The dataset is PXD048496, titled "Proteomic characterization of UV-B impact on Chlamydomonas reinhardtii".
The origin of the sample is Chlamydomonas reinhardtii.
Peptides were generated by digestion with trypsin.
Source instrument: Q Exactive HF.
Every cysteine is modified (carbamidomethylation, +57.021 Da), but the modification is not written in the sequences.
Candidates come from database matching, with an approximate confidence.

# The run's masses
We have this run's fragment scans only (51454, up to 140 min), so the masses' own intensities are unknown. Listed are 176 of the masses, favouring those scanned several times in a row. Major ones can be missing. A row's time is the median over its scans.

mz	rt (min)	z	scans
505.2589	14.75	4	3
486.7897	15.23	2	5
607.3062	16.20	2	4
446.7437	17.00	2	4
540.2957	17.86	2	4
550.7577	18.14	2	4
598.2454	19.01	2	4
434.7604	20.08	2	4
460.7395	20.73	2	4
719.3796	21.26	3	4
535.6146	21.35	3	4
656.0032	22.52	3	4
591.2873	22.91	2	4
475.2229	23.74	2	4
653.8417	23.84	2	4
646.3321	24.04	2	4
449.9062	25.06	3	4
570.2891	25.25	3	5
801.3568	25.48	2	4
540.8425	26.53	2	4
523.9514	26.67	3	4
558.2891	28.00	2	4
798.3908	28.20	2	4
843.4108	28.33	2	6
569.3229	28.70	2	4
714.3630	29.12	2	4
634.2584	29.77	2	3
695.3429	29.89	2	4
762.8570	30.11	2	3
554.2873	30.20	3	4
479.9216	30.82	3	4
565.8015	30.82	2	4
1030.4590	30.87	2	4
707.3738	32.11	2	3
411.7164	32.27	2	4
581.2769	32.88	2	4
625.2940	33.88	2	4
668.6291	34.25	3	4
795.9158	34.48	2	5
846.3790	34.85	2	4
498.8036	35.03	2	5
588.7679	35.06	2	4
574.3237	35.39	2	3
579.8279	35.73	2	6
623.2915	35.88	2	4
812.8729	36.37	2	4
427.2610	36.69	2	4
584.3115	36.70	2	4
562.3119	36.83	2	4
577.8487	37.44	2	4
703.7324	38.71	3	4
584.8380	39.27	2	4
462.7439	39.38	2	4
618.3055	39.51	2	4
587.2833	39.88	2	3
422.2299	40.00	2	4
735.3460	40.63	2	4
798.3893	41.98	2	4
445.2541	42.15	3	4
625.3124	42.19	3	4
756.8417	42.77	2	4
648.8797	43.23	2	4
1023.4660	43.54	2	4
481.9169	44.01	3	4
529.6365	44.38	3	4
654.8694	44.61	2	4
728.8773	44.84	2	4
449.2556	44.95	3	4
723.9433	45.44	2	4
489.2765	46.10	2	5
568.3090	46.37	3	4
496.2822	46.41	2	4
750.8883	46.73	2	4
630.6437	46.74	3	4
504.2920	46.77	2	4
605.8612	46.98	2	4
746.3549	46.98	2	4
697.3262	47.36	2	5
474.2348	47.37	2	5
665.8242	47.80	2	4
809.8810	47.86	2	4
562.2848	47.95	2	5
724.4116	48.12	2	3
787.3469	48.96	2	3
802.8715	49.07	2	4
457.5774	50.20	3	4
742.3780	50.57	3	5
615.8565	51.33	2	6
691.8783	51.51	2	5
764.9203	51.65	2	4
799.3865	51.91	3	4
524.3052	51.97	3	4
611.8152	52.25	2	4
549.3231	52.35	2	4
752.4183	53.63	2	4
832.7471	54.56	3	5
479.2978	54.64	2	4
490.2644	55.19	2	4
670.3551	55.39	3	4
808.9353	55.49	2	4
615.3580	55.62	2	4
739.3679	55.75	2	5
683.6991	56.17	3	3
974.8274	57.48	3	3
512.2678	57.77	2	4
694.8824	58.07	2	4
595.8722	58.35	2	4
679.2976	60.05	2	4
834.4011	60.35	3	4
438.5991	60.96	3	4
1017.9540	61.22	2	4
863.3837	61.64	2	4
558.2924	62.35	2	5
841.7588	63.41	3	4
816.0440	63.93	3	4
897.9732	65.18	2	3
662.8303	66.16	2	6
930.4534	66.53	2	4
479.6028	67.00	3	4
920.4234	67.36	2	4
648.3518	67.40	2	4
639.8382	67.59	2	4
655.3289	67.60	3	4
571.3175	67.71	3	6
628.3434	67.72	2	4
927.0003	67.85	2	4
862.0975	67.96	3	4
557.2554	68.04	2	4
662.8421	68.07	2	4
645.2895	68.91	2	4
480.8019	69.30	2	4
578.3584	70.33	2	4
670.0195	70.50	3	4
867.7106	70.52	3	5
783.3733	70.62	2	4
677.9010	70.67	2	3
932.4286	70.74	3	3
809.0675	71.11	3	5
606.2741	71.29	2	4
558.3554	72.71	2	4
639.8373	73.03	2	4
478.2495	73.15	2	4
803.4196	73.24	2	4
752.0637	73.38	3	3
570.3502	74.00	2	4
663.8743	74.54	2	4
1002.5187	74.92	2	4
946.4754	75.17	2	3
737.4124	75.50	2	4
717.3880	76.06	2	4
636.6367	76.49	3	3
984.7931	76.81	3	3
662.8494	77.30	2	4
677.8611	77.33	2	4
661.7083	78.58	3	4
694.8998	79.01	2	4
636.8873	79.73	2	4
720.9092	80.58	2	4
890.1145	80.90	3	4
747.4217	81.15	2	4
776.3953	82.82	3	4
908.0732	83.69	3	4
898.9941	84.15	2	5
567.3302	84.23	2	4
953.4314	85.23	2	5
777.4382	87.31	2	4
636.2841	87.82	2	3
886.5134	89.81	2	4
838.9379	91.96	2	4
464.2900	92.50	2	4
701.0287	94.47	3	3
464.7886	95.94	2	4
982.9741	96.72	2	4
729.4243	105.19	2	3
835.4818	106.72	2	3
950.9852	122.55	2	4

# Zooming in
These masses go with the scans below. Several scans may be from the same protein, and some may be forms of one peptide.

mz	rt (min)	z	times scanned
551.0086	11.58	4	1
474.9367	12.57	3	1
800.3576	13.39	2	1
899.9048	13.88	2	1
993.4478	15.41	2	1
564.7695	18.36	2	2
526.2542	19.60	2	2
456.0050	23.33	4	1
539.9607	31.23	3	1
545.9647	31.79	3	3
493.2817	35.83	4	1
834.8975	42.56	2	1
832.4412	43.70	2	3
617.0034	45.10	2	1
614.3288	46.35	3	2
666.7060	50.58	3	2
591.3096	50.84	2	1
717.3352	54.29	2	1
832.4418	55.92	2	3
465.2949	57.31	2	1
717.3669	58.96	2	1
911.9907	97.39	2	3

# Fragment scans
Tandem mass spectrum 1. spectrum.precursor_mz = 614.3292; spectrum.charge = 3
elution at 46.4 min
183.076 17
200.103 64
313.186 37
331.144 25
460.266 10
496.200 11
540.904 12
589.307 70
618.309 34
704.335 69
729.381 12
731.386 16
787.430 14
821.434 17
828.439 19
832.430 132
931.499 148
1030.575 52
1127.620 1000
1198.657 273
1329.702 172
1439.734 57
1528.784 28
Annotation: 460.266 -> y3 +WVR; 589.307 -> y4 +E; 704.335 -> y5 +D; 832.430 -> y6 +K; 931.499 -> y7 +V; 1030.575 -> y8 +V; 1127.620 -> y9 +P; 1198.657 -> y10 +A; 1329.702 -> y11 +M; 729.381 -> y12 2+ +Q; 1528.784 -> y13 +A; 821.434 -> y14 2+ +L; 200.103 -> b2 +AQ; 313.186 -> b3 +L; 1439.734 -> y12-H2O; 183.076 -> b2-NH3; 331.144 -> internal-AQM
First choice: AQLAQMAPVVKDEWVR (firm)
Protein: GPR1/FUN34/yaaH family protein (CHLRE_17g702900v5, A0A2K3CP17)

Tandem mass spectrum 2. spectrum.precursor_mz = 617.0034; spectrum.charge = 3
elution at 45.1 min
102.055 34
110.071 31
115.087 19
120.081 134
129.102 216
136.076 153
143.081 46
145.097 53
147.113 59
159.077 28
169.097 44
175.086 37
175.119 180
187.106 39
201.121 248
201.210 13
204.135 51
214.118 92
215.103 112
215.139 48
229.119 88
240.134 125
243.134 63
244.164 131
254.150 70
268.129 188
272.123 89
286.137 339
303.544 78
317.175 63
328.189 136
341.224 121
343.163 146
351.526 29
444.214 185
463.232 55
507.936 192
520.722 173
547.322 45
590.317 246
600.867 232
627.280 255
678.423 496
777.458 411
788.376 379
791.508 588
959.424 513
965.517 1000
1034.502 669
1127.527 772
Annotation: 147.113 -> y1 +K; 204.135 -> y2 +G; 777.458 -> y7; 965.517 -> y9 +ST; 590.317 -> y11 2+ +DV; 215.103 -> b2 +[+27.9949]-VS; 286.137 -> b3 +A; 444.214 -> b5 +AS; 129.102 -> y1-H2O; 268.129 -> b3-H2O; 187.106 -> a2; 328.189 -> internal-LDV
First choice: [+27.9949]-VSAASLLDVSTTTDKKGK (speculative)
Protein: Oxygen-evolving enhancer protein 2, chloroplastic (PSBP, P11471), if the peptide is right

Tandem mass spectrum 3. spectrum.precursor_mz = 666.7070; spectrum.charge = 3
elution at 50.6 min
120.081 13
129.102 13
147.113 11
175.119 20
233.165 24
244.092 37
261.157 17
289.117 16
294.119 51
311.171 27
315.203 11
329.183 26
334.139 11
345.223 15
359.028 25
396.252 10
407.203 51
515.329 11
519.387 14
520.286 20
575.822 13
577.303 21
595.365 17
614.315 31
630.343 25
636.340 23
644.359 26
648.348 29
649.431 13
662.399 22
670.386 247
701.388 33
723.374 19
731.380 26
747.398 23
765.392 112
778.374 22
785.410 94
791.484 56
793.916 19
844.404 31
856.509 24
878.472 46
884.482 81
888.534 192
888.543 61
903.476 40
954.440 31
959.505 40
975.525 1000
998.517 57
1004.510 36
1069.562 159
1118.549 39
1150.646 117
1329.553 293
Annotation: 147.113 -> y1 +K; 649.431 -> y5; 1150.646 -> y10; 575.822 -> y10 2+; 294.119 -> b2 +[+27.9949]-HQ; 407.203 -> b3 +L; 520.286 -> b4 +I; 577.303 -> b5 +G; 648.348 -> b6 +A; 129.102 -> y1-H2O; 630.343 -> b6-H2O; 731.380 -> b7-H2O; 723.374 -> b14-NH3 2+
First choice: [+27.9949]-HQLIGATVGSDNKLYIIK (tentative)
Protein: Oxygen-evolving enhancer protein 2, chloroplastic (PSBP, P11471), if the peptide is right

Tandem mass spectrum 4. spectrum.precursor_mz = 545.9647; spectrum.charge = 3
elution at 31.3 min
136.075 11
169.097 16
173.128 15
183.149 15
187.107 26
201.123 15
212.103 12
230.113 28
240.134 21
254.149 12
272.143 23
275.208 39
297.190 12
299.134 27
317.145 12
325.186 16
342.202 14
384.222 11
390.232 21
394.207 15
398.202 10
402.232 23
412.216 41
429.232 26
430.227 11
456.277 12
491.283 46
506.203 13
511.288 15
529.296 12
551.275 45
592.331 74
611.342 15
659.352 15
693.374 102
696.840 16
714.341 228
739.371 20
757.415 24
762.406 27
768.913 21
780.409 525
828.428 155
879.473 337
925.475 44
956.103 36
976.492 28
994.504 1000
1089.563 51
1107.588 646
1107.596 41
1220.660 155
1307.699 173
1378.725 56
Annotation: 275.208 -> y2 +KK; 390.232 -> y3 +D; 491.283 -> y4 +T; 592.331 -> y5 +T; 693.374 -> y6 +T; 780.409 -> y7 +S; 879.473 -> y8 +V; 994.504 -> y9 +D; 1107.588 -> y10 +L; 1220.660 -> y11 +L; 1307.699 -> y12 +S; 1378.725 -> y13 +A; 768.913 -> y15 2+ +SA; 187.107 -> b2 +VS; 529.296 -> b6; 757.415 -> b8 +LD; 762.406 -> y7-H2O; 976.492 -> y9-H2O; 1089.563 -> y10-H2O; 169.097 -> b2-H2O; 240.134 -> b3-H2O; 398.202 -> b5-H2O; 511.288 -> b6-H2O; 173.128 -> internal-SL-CO; 201.123 -> internal-SL; 212.103 -> internal-SAA-H2O; 230.113 -> internal-SAA; 317.145 -> internal-SAAS; 342.202 -> internal-LLD; 429.232 -> internal-SLLD
First choice: VSAASLLDVSTTTDKK (firm)
Protein: Oxygen-evolving enhancer protein 2, chloroplastic (PSBP, P11471)

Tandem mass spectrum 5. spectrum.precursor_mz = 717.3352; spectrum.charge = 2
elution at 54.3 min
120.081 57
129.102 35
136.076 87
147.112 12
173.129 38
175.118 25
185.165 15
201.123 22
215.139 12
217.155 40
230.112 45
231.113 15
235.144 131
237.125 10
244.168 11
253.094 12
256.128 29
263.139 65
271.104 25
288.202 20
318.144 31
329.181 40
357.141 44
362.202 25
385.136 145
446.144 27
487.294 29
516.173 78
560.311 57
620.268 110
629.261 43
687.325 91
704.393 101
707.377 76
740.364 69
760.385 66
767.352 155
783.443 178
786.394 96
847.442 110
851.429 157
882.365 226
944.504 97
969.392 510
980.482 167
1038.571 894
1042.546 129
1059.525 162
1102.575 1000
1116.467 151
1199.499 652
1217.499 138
Annotation: 217.155 -> y2 +VV; 329.181 -> b3 +KEA; 620.268 -> b6 +M[+31.9898]GA; 767.352 -> b7 +F; 882.365 -> b8 +D; 969.392 -> b9 +S; 1116.467 -> b10 +F; 1217.499 -> b11 +T; 1199.499 -> b11-H2O; 120.081 -> imm F
First choice: KEAM[+31.9898]GAFDSFTVV (good)
Protein: Oxygen-evolving enhancer protein 2, chloroplastic (PSBP, P11471)

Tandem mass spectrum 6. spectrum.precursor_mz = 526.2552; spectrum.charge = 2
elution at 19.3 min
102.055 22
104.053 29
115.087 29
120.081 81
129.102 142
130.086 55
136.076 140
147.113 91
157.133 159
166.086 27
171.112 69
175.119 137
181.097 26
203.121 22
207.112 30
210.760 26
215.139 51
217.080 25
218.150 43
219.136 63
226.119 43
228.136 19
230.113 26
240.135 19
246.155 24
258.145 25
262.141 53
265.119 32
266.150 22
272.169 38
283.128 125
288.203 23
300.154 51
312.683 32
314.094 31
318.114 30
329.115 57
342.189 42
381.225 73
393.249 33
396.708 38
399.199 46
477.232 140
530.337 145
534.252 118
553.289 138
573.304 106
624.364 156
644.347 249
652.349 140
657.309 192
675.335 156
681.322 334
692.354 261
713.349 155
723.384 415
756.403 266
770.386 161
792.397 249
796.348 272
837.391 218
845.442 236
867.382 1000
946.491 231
Annotation: 147.113 -> y1 +K; 262.141 -> y2 +D; 477.232 -> y4 +SQ; 534.252 -> y5 +G; 681.322 -> y6 +F; 796.348 -> y7 +D; 867.382 -> y8 +A; 129.102 -> y1-H2O; 130.086 -> y1-NH3; 157.133 -> a2; 300.154 -> internal-IAD; 120.081 -> imm F
First choice: AIADFGSQDK (firm)
Protein: Oxygen-evolving enhancer protein 2, chloroplastic (PSBP, P11471)

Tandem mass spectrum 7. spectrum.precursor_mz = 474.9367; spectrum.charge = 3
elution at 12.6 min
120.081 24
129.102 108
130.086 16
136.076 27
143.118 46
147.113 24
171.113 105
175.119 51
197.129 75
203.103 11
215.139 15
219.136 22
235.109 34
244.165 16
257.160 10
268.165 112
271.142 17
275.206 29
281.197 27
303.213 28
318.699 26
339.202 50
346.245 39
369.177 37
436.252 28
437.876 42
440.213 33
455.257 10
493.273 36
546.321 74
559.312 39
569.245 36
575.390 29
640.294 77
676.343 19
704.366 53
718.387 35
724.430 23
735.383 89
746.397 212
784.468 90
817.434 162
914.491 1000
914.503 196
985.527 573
Annotation: 147.113 -> y1 +K; 275.206 -> y2 +K; 346.245 -> y3 +A; 546.321 -> y5 +AE; 746.397 -> y7 +AE; 817.434 -> y8 +A; 914.491 -> y9 +P; 985.527 -> y10 +A; 493.273 -> y10 2+; 171.113 -> b2 +VA; 339.202 -> b4 +AP; 129.102 -> y1-H2O; 130.086 -> y1-NH3; 143.118 -> a2; 197.129 -> internal-PV; 268.165 -> internal-APV; 369.177 -> internal-PAAE; 436.252 -> internal-PVAPA; 440.213 -> internal-PAAEA
First choice: VAAPVAPAAEAEAKK (firm)
Protein: malate dehydrogenase (NADP(+)) (NADP-mdh, Q9FNS5)

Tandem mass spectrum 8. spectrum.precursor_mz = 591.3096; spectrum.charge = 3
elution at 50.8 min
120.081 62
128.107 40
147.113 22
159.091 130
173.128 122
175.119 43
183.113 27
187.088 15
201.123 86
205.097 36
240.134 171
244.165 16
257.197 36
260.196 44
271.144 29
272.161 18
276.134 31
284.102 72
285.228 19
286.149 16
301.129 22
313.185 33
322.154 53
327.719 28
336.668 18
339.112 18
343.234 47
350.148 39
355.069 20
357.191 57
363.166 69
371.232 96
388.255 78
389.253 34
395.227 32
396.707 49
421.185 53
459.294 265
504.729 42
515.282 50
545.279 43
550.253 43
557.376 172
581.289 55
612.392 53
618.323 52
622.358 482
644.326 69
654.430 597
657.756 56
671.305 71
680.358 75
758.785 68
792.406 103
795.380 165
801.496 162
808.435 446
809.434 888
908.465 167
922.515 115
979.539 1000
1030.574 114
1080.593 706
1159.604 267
Annotation: 175.119 -> y1 +R; 557.376 -> y5; 654.430 -> y6 +P; 327.719 -> y6 2+; 801.496 -> y7 +F; 1030.574 -> y9 +ND; 1159.604 -> y10 +E; 301.129 -> b2 +WN; 284.102 -> b2-NH3; 363.166 -> b6-NH3 2+; 313.185 -> internal-PSK; 120.081 -> imm F; 159.091 -> imm W
First choice: WNPSKENDFPGVILR (firm)
Protein: Oxygen-evolving enhancer protein 2, chloroplastic (PSBP, P11471)
Probably mixed in: VTGLWYAQLK [z=2] - 147.113 -> y1; 201.123 -> b2; 260.196 -> y2; 388.255 -> y3; 459.294 -> y4; 622.358 -> y5; 808.435 -> y6

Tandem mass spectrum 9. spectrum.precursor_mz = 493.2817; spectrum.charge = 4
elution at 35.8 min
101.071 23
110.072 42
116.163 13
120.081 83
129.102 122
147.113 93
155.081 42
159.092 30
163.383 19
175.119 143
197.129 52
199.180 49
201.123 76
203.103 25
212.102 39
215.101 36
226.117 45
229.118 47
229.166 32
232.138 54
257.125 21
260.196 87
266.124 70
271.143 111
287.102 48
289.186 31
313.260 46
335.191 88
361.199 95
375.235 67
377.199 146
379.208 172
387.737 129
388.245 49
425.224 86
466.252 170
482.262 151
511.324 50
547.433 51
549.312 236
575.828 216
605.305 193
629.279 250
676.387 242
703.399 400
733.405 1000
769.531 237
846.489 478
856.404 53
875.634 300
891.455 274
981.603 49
Annotation: 147.113 -> y1 +K; 260.196 -> y2 +I; 575.828 -> y10 2+; 266.124 -> b2 +HQ; 379.208 -> b3 +L; 549.312 -> b5 +IG; 361.199 -> b7 2+ +AT; 129.102 -> y1-H2O; 101.071 -> imm Q; 110.072 -> imm H
First choice: HQLIGATVGSDNKLYIIK (good)
Protein: Oxygen-evolving enhancer protein 2, chloroplastic (PSBP, P11471)

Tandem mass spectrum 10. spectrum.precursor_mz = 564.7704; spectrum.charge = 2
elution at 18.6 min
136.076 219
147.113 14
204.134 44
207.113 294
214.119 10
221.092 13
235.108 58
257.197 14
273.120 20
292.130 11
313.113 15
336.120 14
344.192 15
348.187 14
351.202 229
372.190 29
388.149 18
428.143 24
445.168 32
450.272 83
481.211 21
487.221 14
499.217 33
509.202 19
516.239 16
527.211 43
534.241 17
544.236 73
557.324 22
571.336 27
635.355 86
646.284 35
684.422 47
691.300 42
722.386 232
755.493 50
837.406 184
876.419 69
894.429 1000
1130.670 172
Annotation: 147.113 -> y1 +K; 204.134 -> y2 +G; 351.202 -> y3 +F; 450.272 -> y4 +V; 635.355 -> y6 +AN; 722.386 -> y7 +S; 837.406 -> y8 +D; 894.429 -> y9 +G; 235.108 -> b2 +AY; 292.130 -> b3 +G; 876.419 -> y9-H2O; 207.113 -> a2; 214.119 -> internal-NV; 221.092 -> internal-YG; 273.120 -> internal-SAN; 336.120 -> internal-YGD; 372.190 -> internal-SANV; 388.149 -> internal-DSAN; 136.076 -> imm Y
First choice: AYGDSANVFGK (firm)
Protein: Oxygen-evolving enhancer protein 2, chloroplastic (PSBP, P11471)

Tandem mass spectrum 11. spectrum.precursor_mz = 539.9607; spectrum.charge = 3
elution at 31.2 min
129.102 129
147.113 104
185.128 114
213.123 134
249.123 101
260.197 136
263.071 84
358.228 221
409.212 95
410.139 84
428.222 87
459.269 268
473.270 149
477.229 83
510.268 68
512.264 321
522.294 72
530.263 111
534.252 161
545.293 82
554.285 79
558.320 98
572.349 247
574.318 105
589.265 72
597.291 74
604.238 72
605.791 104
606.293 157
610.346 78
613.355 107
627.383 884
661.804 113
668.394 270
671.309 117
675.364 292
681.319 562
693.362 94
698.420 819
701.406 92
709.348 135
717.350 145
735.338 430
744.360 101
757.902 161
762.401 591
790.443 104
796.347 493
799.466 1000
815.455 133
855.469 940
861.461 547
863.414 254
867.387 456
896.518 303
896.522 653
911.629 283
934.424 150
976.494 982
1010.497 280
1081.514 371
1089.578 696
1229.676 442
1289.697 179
Relative to scan 4, the neutral mass is about 18.01 Da lighter. Shifted by that mass: scan 4's y4 to 473.270, y5 to 574.318, y6 to 675.364, y7 to 762.401, y8 to 861.461.
Annotation: 147.113 -> y1 +K; 473.270 -> y4 +TD[-18.0106]K; 574.318 -> y5 +T; 675.364 -> y6 +T; 762.401 -> y7 +S; 861.461 -> y8 +V; 976.494 -> y9 +D; 1089.578 -> y10 +L; 545.293 -> y10 2+; 1289.697 -> y12 +SL; 129.102 -> y1-H2O
First choice: VSAASLLDVSTTTD[-18.0106]KK (fair); else VSAASLLDVSTTT[-18.0106]DKK (speculative)
Protein: Oxygen-evolving enhancer protein 2, chloroplastic (PSBP, P11471)

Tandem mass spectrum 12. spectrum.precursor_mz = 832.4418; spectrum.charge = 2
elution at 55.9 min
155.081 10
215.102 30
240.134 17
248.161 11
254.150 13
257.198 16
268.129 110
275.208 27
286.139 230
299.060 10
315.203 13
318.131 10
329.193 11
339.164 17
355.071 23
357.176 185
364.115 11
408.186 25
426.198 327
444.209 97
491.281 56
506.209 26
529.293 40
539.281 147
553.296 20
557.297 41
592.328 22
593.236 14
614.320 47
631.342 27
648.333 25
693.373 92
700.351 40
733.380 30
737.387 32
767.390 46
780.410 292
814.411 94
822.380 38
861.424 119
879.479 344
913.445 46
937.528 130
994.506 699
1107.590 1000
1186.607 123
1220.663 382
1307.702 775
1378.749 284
Compared with scan 4, this peptide measures about 28.00 Da heavier. Recurring here: scan 4's y6, y7, y8, y9, y10, y11, y12 and y13. Moved by the same mass: that scan's b2 to 215.102, b6 to 557.297.
Annotation: 275.208 -> y2 +KK; 491.281 -> y4 +TD; 592.328 -> y5 +T; 693.373 -> y6 +T; 780.410 -> y7 +S; 879.479 -> y8 +V; 994.506 -> y9 +D; 1107.590 -> y10 +L; 1220.663 -> y11 +L; 1307.702 -> y12 +S; 1378.749 -> y13 +A; 215.102 -> b2 +[+27.9949]-VS; 286.139 -> b3 +A; 357.176 -> b4 +A; 444.209 -> b5 +S; 557.297 -> b6 +L; 257.198 -> y2-H2O; 268.129 -> b3-H2O; 339.164 -> b4-H2O; 426.198 -> b5-H2O; 539.281 -> b6-H2O; 767.390 -> b8-H2O; 318.131 -> internal-TTD
First choice: [+27.9949]-VSAASLLDVSTTTDKK (good)
Protein: Oxygen-evolving enhancer protein 2, chloroplastic (PSBP, P11471)

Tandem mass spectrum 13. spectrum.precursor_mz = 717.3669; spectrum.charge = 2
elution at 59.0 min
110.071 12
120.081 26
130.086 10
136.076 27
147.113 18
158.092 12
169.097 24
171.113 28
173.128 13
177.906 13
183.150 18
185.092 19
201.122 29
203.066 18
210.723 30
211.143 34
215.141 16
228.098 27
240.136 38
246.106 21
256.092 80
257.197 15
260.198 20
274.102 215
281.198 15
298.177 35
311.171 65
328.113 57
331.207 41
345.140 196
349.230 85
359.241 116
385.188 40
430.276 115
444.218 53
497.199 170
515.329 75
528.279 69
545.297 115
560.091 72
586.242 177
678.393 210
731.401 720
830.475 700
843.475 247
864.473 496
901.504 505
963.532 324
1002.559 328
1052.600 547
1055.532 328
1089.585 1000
Annotation: 359.241 -> y3 +AIR; 545.297 -> y5 +AD; 731.401 -> y7 +SV; 830.475 -> y8 +V; 901.504 -> y9 +A; 1002.559 -> y10 +T; 1089.585 -> y11 +S; 203.066 -> b2 +[+27.9949]-SS; 274.102 -> b3 +A; 345.140 -> b4 +A; 158.092 -> y1-NH3; 528.279 -> y5-NH3; 256.092 -> b3-H2O; 586.242 -> b7-H2O; 246.106 -> a3; 171.113 -> internal-AV
First choice: [+27.9949]-SSAASTAVSVADAIR (fair)
Protein: malate dehydrogenase (NADP(+)) (NADP-mdh, Q9FNS5), if the peptide is right

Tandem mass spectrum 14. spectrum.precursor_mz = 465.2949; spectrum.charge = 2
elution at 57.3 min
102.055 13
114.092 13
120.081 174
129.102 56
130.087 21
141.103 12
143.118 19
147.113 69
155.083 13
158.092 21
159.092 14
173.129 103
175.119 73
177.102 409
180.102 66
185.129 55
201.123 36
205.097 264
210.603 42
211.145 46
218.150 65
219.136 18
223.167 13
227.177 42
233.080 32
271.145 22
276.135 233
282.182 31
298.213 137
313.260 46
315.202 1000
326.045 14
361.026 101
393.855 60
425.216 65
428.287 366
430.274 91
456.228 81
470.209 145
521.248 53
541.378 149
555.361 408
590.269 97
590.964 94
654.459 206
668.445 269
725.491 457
Annotation: 147.113 -> y1 +K; 218.150 -> y2 +A; 315.202 -> y3 +P; 428.287 -> y4 +L; 541.378 -> y5 +L; 654.459 -> y6 +L; 725.491 -> y7 +A; 205.097 -> b2 +GF; 276.135 -> b3 +A; 129.102 -> y1-H2O; 130.087 -> y1-NH3; 201.123 -> y2-NH3; 177.102 -> a2; 185.129 -> internal-AL; 211.145 -> internal-LP; 227.177 -> internal-LL; 282.182 -> internal-LPA; 298.213 -> internal-ALL; 120.081 -> imm F
First choice: GFALLLPAK (firm)
Protein: Oxygen-evolving enhancer protein 2, chloroplastic (PSBP, P11471)

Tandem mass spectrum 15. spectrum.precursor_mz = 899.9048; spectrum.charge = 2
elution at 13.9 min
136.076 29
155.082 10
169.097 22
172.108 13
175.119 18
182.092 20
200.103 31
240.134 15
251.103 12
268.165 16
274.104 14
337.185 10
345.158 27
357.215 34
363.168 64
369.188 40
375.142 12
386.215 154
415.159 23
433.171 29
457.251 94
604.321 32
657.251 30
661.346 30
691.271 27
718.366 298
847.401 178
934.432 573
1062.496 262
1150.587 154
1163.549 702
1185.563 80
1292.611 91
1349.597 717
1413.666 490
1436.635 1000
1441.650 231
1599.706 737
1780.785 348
Annotation: 175.119 -> y1 +R; 386.215 -> y3 +PN; 457.251 -> y4 +A; 604.321 -> y5 +F; 661.346 -> y6 +G; 718.366 -> y7 +G; 847.401 -> y8 +E; 934.432 -> y9 +S; 1062.496 -> y10 +Q; 1163.549 -> y11 +T; 1292.611 -> y12 +E; 1349.597 -> y13 +G; 1436.635 -> y14 +S; 1599.706 -> y15 +Y; 200.103 -> b2 +QA; 363.168 -> b3 +Y; 369.188 -> y3-NH3; 182.092 -> b2-H2O; 345.158 -> b3-H2O; 433.171 -> b4-NH3; 172.108 -> a2; 169.097 -> internal-AP; 251.103 -> internal-YS; 274.104 -> internal-SGE; 136.076 -> imm Y
First choice: QAYSGETQSEGGFAPNR (firm)
Protein: Oxygen-evolving enhancer protein 2, chloroplastic (PSBP, P11471)

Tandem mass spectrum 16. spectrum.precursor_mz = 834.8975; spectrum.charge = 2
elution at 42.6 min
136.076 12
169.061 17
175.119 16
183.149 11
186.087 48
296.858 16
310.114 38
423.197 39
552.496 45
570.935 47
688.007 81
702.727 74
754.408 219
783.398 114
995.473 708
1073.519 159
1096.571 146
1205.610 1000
Annotation: 175.119 -> y1 +R; 783.398 -> y7; 995.473 -> y9 +PD; 1205.610 -> y11 +PL; 186.087 -> b2 +GQ; 169.061 -> b2-NH3; 136.076 -> imm Y
First choice: GQYDPLPDSYSSALR (good)
Protein: non-specific serine/threonine protein kinase (CHLRE_07g328850v5, A8IHF8)

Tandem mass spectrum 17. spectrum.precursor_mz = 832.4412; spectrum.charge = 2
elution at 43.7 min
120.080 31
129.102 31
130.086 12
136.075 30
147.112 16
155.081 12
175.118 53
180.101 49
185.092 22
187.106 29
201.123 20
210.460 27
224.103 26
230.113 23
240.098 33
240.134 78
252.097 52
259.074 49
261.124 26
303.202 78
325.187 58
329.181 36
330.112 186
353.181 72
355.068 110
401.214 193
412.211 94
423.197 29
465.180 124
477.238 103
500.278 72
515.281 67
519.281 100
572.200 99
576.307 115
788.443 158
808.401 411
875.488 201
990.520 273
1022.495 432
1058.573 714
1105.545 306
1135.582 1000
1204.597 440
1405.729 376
Compared with scan 4, this peptide measures about 28.00 Da heavier. Shared peaks include scan 4's b2. Moved by the same mass: that scan's y2 to 303.202, y4 to 519.281, y7 to 808.401, y9 to 1022.495, y10 to 1135.582.
Annotation: 147.112 -> y1 +K; 303.202 -> y2 +K[+27.9949]; 519.281 -> y4 +TD; 808.401 -> y7 +STT; 1022.495 -> y9 +DV; 1135.582 -> y10 +L; 187.106 -> b2 +VS; 329.181 -> b4 +AA; 129.102 -> y1-H2O; 130.086 -> y1-NH3; 240.134 -> b3-H2O; 230.113 -> internal-SAA
First choice: VSAASLLDVSTTTDK[+27.9949]K (good)
Protein: Oxygen-evolving enhancer protein 2, chloroplastic (PSBP, P11471)

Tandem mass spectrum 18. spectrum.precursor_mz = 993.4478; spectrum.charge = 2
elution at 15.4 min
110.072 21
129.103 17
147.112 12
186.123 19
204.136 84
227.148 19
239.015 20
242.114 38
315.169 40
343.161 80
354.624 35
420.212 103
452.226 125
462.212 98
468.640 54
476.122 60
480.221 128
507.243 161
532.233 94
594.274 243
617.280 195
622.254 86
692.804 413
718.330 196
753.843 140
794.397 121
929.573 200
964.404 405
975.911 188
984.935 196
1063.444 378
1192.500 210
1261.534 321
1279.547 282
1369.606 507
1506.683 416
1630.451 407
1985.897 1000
Annotation: 147.112 -> y1 +K; 204.136 -> y2 +G; 420.212 -> y4 +SE; 507.243 -> y5 +S; 594.274 -> y6 +S; 794.397 -> y8 +SL; 462.212 -> y9 2+ +E; 1369.606 -> y13; 1506.683 -> y14 +H; 753.843 -> y14 2+; 242.114 -> b2 +[+42.0106]-AQ; 343.161 -> b3 +T; 480.221 -> b4 +H; 617.280 -> b5 +H; 718.330 -> b6 +T; 964.404 -> b8 +MD; 1063.444 -> b9 +V; 532.233 -> b9 2+; 1192.500 -> b10 +E; 1279.547 -> b11 +S; 129.103 -> y1-H2O; 186.123 -> y2-H2O; 1261.534 -> b11-H2O; 315.169 -> a3; 452.226 -> a4; 984.935 -> prec-NH3 2+; 1985.897 -> prec; 110.072 -> imm H
First choice: [+42.0106]-AQTHHTMDVESLSSSEGK (firm)
Protein: GPR1/FUN34/yaaH family protein (CHLRE_17g702900v5, A0A2K3CP17)

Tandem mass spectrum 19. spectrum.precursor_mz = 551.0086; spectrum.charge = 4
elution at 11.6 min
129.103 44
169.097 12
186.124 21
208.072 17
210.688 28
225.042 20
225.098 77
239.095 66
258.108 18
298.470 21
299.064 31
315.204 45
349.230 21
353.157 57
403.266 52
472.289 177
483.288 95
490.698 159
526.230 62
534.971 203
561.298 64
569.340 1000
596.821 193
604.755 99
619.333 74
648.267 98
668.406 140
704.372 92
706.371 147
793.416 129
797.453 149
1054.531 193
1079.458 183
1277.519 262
Annotation: 403.266 -> y4; 619.333 -> y6 +SE; 706.371 -> y7 +S; 793.416 -> y8 +S; 490.698 -> b8 2+; 1079.458 -> b9 +V; 604.755 -> b10 2+ +E; 648.267 -> b11 2+ +S; 129.103 -> y1-H2O; 1277.519 -> b11-H2O
First choice: [+42.0106]-AQTHHTM[+15.9949]DVESLSSSEGKAK (good)
Protein: GPR1/FUN34/yaaH family protein (CHLRE_17g702900v5, A0A2K3CP17)
Probably mixed in: SHQLKQEEVPPTVR [z=3] - 225.098 -> b2; 353.157 -> b3; 472.289 -> y4; 569.340 -> y5; 668.406 -> y6; 797.453 -> y7

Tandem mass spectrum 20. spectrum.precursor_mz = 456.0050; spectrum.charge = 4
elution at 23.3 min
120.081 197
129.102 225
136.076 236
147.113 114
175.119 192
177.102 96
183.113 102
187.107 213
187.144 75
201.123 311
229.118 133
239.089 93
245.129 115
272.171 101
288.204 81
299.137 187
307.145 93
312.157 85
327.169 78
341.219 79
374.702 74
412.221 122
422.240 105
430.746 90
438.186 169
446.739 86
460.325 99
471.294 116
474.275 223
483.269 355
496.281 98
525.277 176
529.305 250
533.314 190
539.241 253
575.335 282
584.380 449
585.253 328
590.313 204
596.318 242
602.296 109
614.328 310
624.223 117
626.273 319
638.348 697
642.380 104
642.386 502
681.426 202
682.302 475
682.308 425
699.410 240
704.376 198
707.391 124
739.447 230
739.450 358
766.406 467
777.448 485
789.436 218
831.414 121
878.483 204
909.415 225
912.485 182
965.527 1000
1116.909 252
Relative to scan 4, the neutral mass is about 185.12 Da heavier. Shared peaks include scan 4's b2 and b6. Moved by the same mass: that scan's y2 to 460.325 (y4 here), y5 to 777.448 (y7 here), y6 to 878.483 (y8 here), y7 to 965.527 (y9 here).
Annotation: 147.113 -> y1 +K; 460.325 -> y4 +KKG; 777.448 -> y7 +TTD; 878.483 -> y8 +T; 965.527 -> y9 +S; 483.269 -> y9 2+; 590.313 -> y11 2+ +DV; 187.107 -> b2 +VS; 529.305 -> b6; 642.380 -> b7 +L; 129.102 -> y1-H2O; 430.746 -> y8-H2O 2+; 638.348 -> y12-NH3 2+
First choice: VSAASLLDVSTTTDKKGK (good)
Protein: Oxygen-evolving enhancer protein 2, chloroplastic (PSBP, P11471)

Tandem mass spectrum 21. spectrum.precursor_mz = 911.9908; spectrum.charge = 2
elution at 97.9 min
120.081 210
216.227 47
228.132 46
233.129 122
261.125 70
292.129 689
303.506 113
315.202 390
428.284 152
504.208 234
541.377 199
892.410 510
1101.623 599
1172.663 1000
Against scan 14, the neutral mass is about 893.39 Da heavier. The peaks in common include that scan's y3, y4 and y5.
Annotation: 315.202 -> y3 +PAK; 428.284 -> y4 +L; 541.377 -> y5 +L; 1101.623 -> y11; 1172.663 -> y12 +A; 292.129 -> b3 +SGF; 233.129 -> internal-PY-CO; 261.125 -> internal-PY; 504.208 -> internal-PYAGD; 120.081 -> imm F
First choice: SGFVPYAGDGFALLLPAK (good)
Protein: Oxygen-evolving enhancer protein 2, chloroplastic (PSBP, P11471)

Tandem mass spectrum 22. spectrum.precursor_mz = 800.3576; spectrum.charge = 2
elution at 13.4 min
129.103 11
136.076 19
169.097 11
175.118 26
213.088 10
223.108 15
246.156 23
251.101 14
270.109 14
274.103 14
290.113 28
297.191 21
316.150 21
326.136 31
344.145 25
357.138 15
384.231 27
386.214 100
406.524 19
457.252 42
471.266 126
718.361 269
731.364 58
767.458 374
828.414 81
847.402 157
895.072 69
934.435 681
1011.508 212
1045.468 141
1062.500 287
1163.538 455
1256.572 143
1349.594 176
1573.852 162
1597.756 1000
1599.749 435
Relative to scan 15, this peptide measures about 199.09 Da lighter. Recurring here: scan 15's y3, y4, y7, y8, y9, y10, y11 and y13.
Annotation: 175.118 -> y1 +R; 386.214 -> y3 +PN; 457.252 -> y4 +A; 718.361 -> y7 +GGF; 847.402 -> y8 +E; 934.435 -> y9 +S; 1062.500 -> y10 +Q; 1163.538 -> y11 +T; 1349.594 -> y13 +GE; 251.101 -> b2 +YS; 1045.468 -> y10-NH3; 290.113 -> b3-H2O; 223.108 -> a2; 169.097 -> internal-AP; 274.103 -> internal-SGE; 136.076 -> imm Y
First choice: YSGETQSEGGFAPNR (firm)
Protein: Oxygen-evolving enhancer protein 2, chloroplastic (PSBP, P11471)

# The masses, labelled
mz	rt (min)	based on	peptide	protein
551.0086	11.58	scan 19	[+42.0106]-AQTHHTM[+15.9949]DVESLSSSEGKAK	GPR1/FUN34/yaaH family protein (A0A2K3CP17)
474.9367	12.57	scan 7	VAAPVAPAAEAEAKK	NADP-mdh
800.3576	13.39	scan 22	YSGETQSEGGFAPNR	PSBP
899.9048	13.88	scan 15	QAYSGETQSEGGFAPNR	PSBP
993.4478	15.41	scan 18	[+42.0106]-AQTHHTMDVESLSSSEGK	GPR1/FUN34/yaaH family protein (A0A2K3CP17)
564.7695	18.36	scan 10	AYGDSANVFGK	PSBP
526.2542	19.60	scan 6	AIADFGSQDK	PSBP
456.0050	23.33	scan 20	VSAASLLDVSTTTDKKGK	PSBP
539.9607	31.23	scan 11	VSAASLLDVSTTTD[-18.0106]KK (site uncertain)	PSBP
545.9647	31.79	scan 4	VSAASLLDVSTTTDKK	PSBP
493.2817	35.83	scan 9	HQLIGATVGSDNKLYIIK	PSBP
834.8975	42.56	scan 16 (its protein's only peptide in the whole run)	GQYDPLPDSYSSALR	non-specific serine/threonine protein kinase (A8IHF8) (rests on one peptide)
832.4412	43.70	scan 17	VSAASLLDVSTTTDK[+27.9949]K	PSBP
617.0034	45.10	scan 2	[+27.9949]-VSAASLLDVSTTTDKKGK (only a guess)	PSBP, if the peptide is right
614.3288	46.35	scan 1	AQLAQMAPVVKDEWVR	GPR1/FUN34/yaaH family protein (A0A2K3CP17)
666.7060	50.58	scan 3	[+27.9949]-HQLIGATVGSDNKLYIIK (only a guess)	PSBP, if the peptide is right
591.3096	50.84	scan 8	WNPSKENDFPGVILR	PSBP
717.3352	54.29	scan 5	KEAM[+31.9898]GAFDSFTVV	PSBP
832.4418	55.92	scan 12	[+27.9949]-VSAASLLDVSTTTDKK	PSBP
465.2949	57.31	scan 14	GFALLLPAK	PSBP
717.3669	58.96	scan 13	[+27.9949]-SSAASTAVSVADAIR (uncertain)	NADP-mdh, if the peptide is right
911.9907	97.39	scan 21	SGFVPYAGDGFALLLPAK	PSBP

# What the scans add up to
- Scans 1, 18 and 19: 3 peptides of GPR1/FUN34/yaaH family protein (CHLRE_17g702900v5, A0A2K3CP17). These scans cover residues 2-37 of its 222 residues.
- Scans 4, 5, 6, 8, 9, 10, 11, 12, 14, 15, 17, 20, 21 and 22: 11 peptides of Oxygen-evolving enhancer protein 2, chloroplastic (PSBP, P11471). These scans cover residues 58-68, 73-105, 127-136, 148-182, 202-219 and 233-245 of its 245 residues. Scans 2 and 3 may belong here too.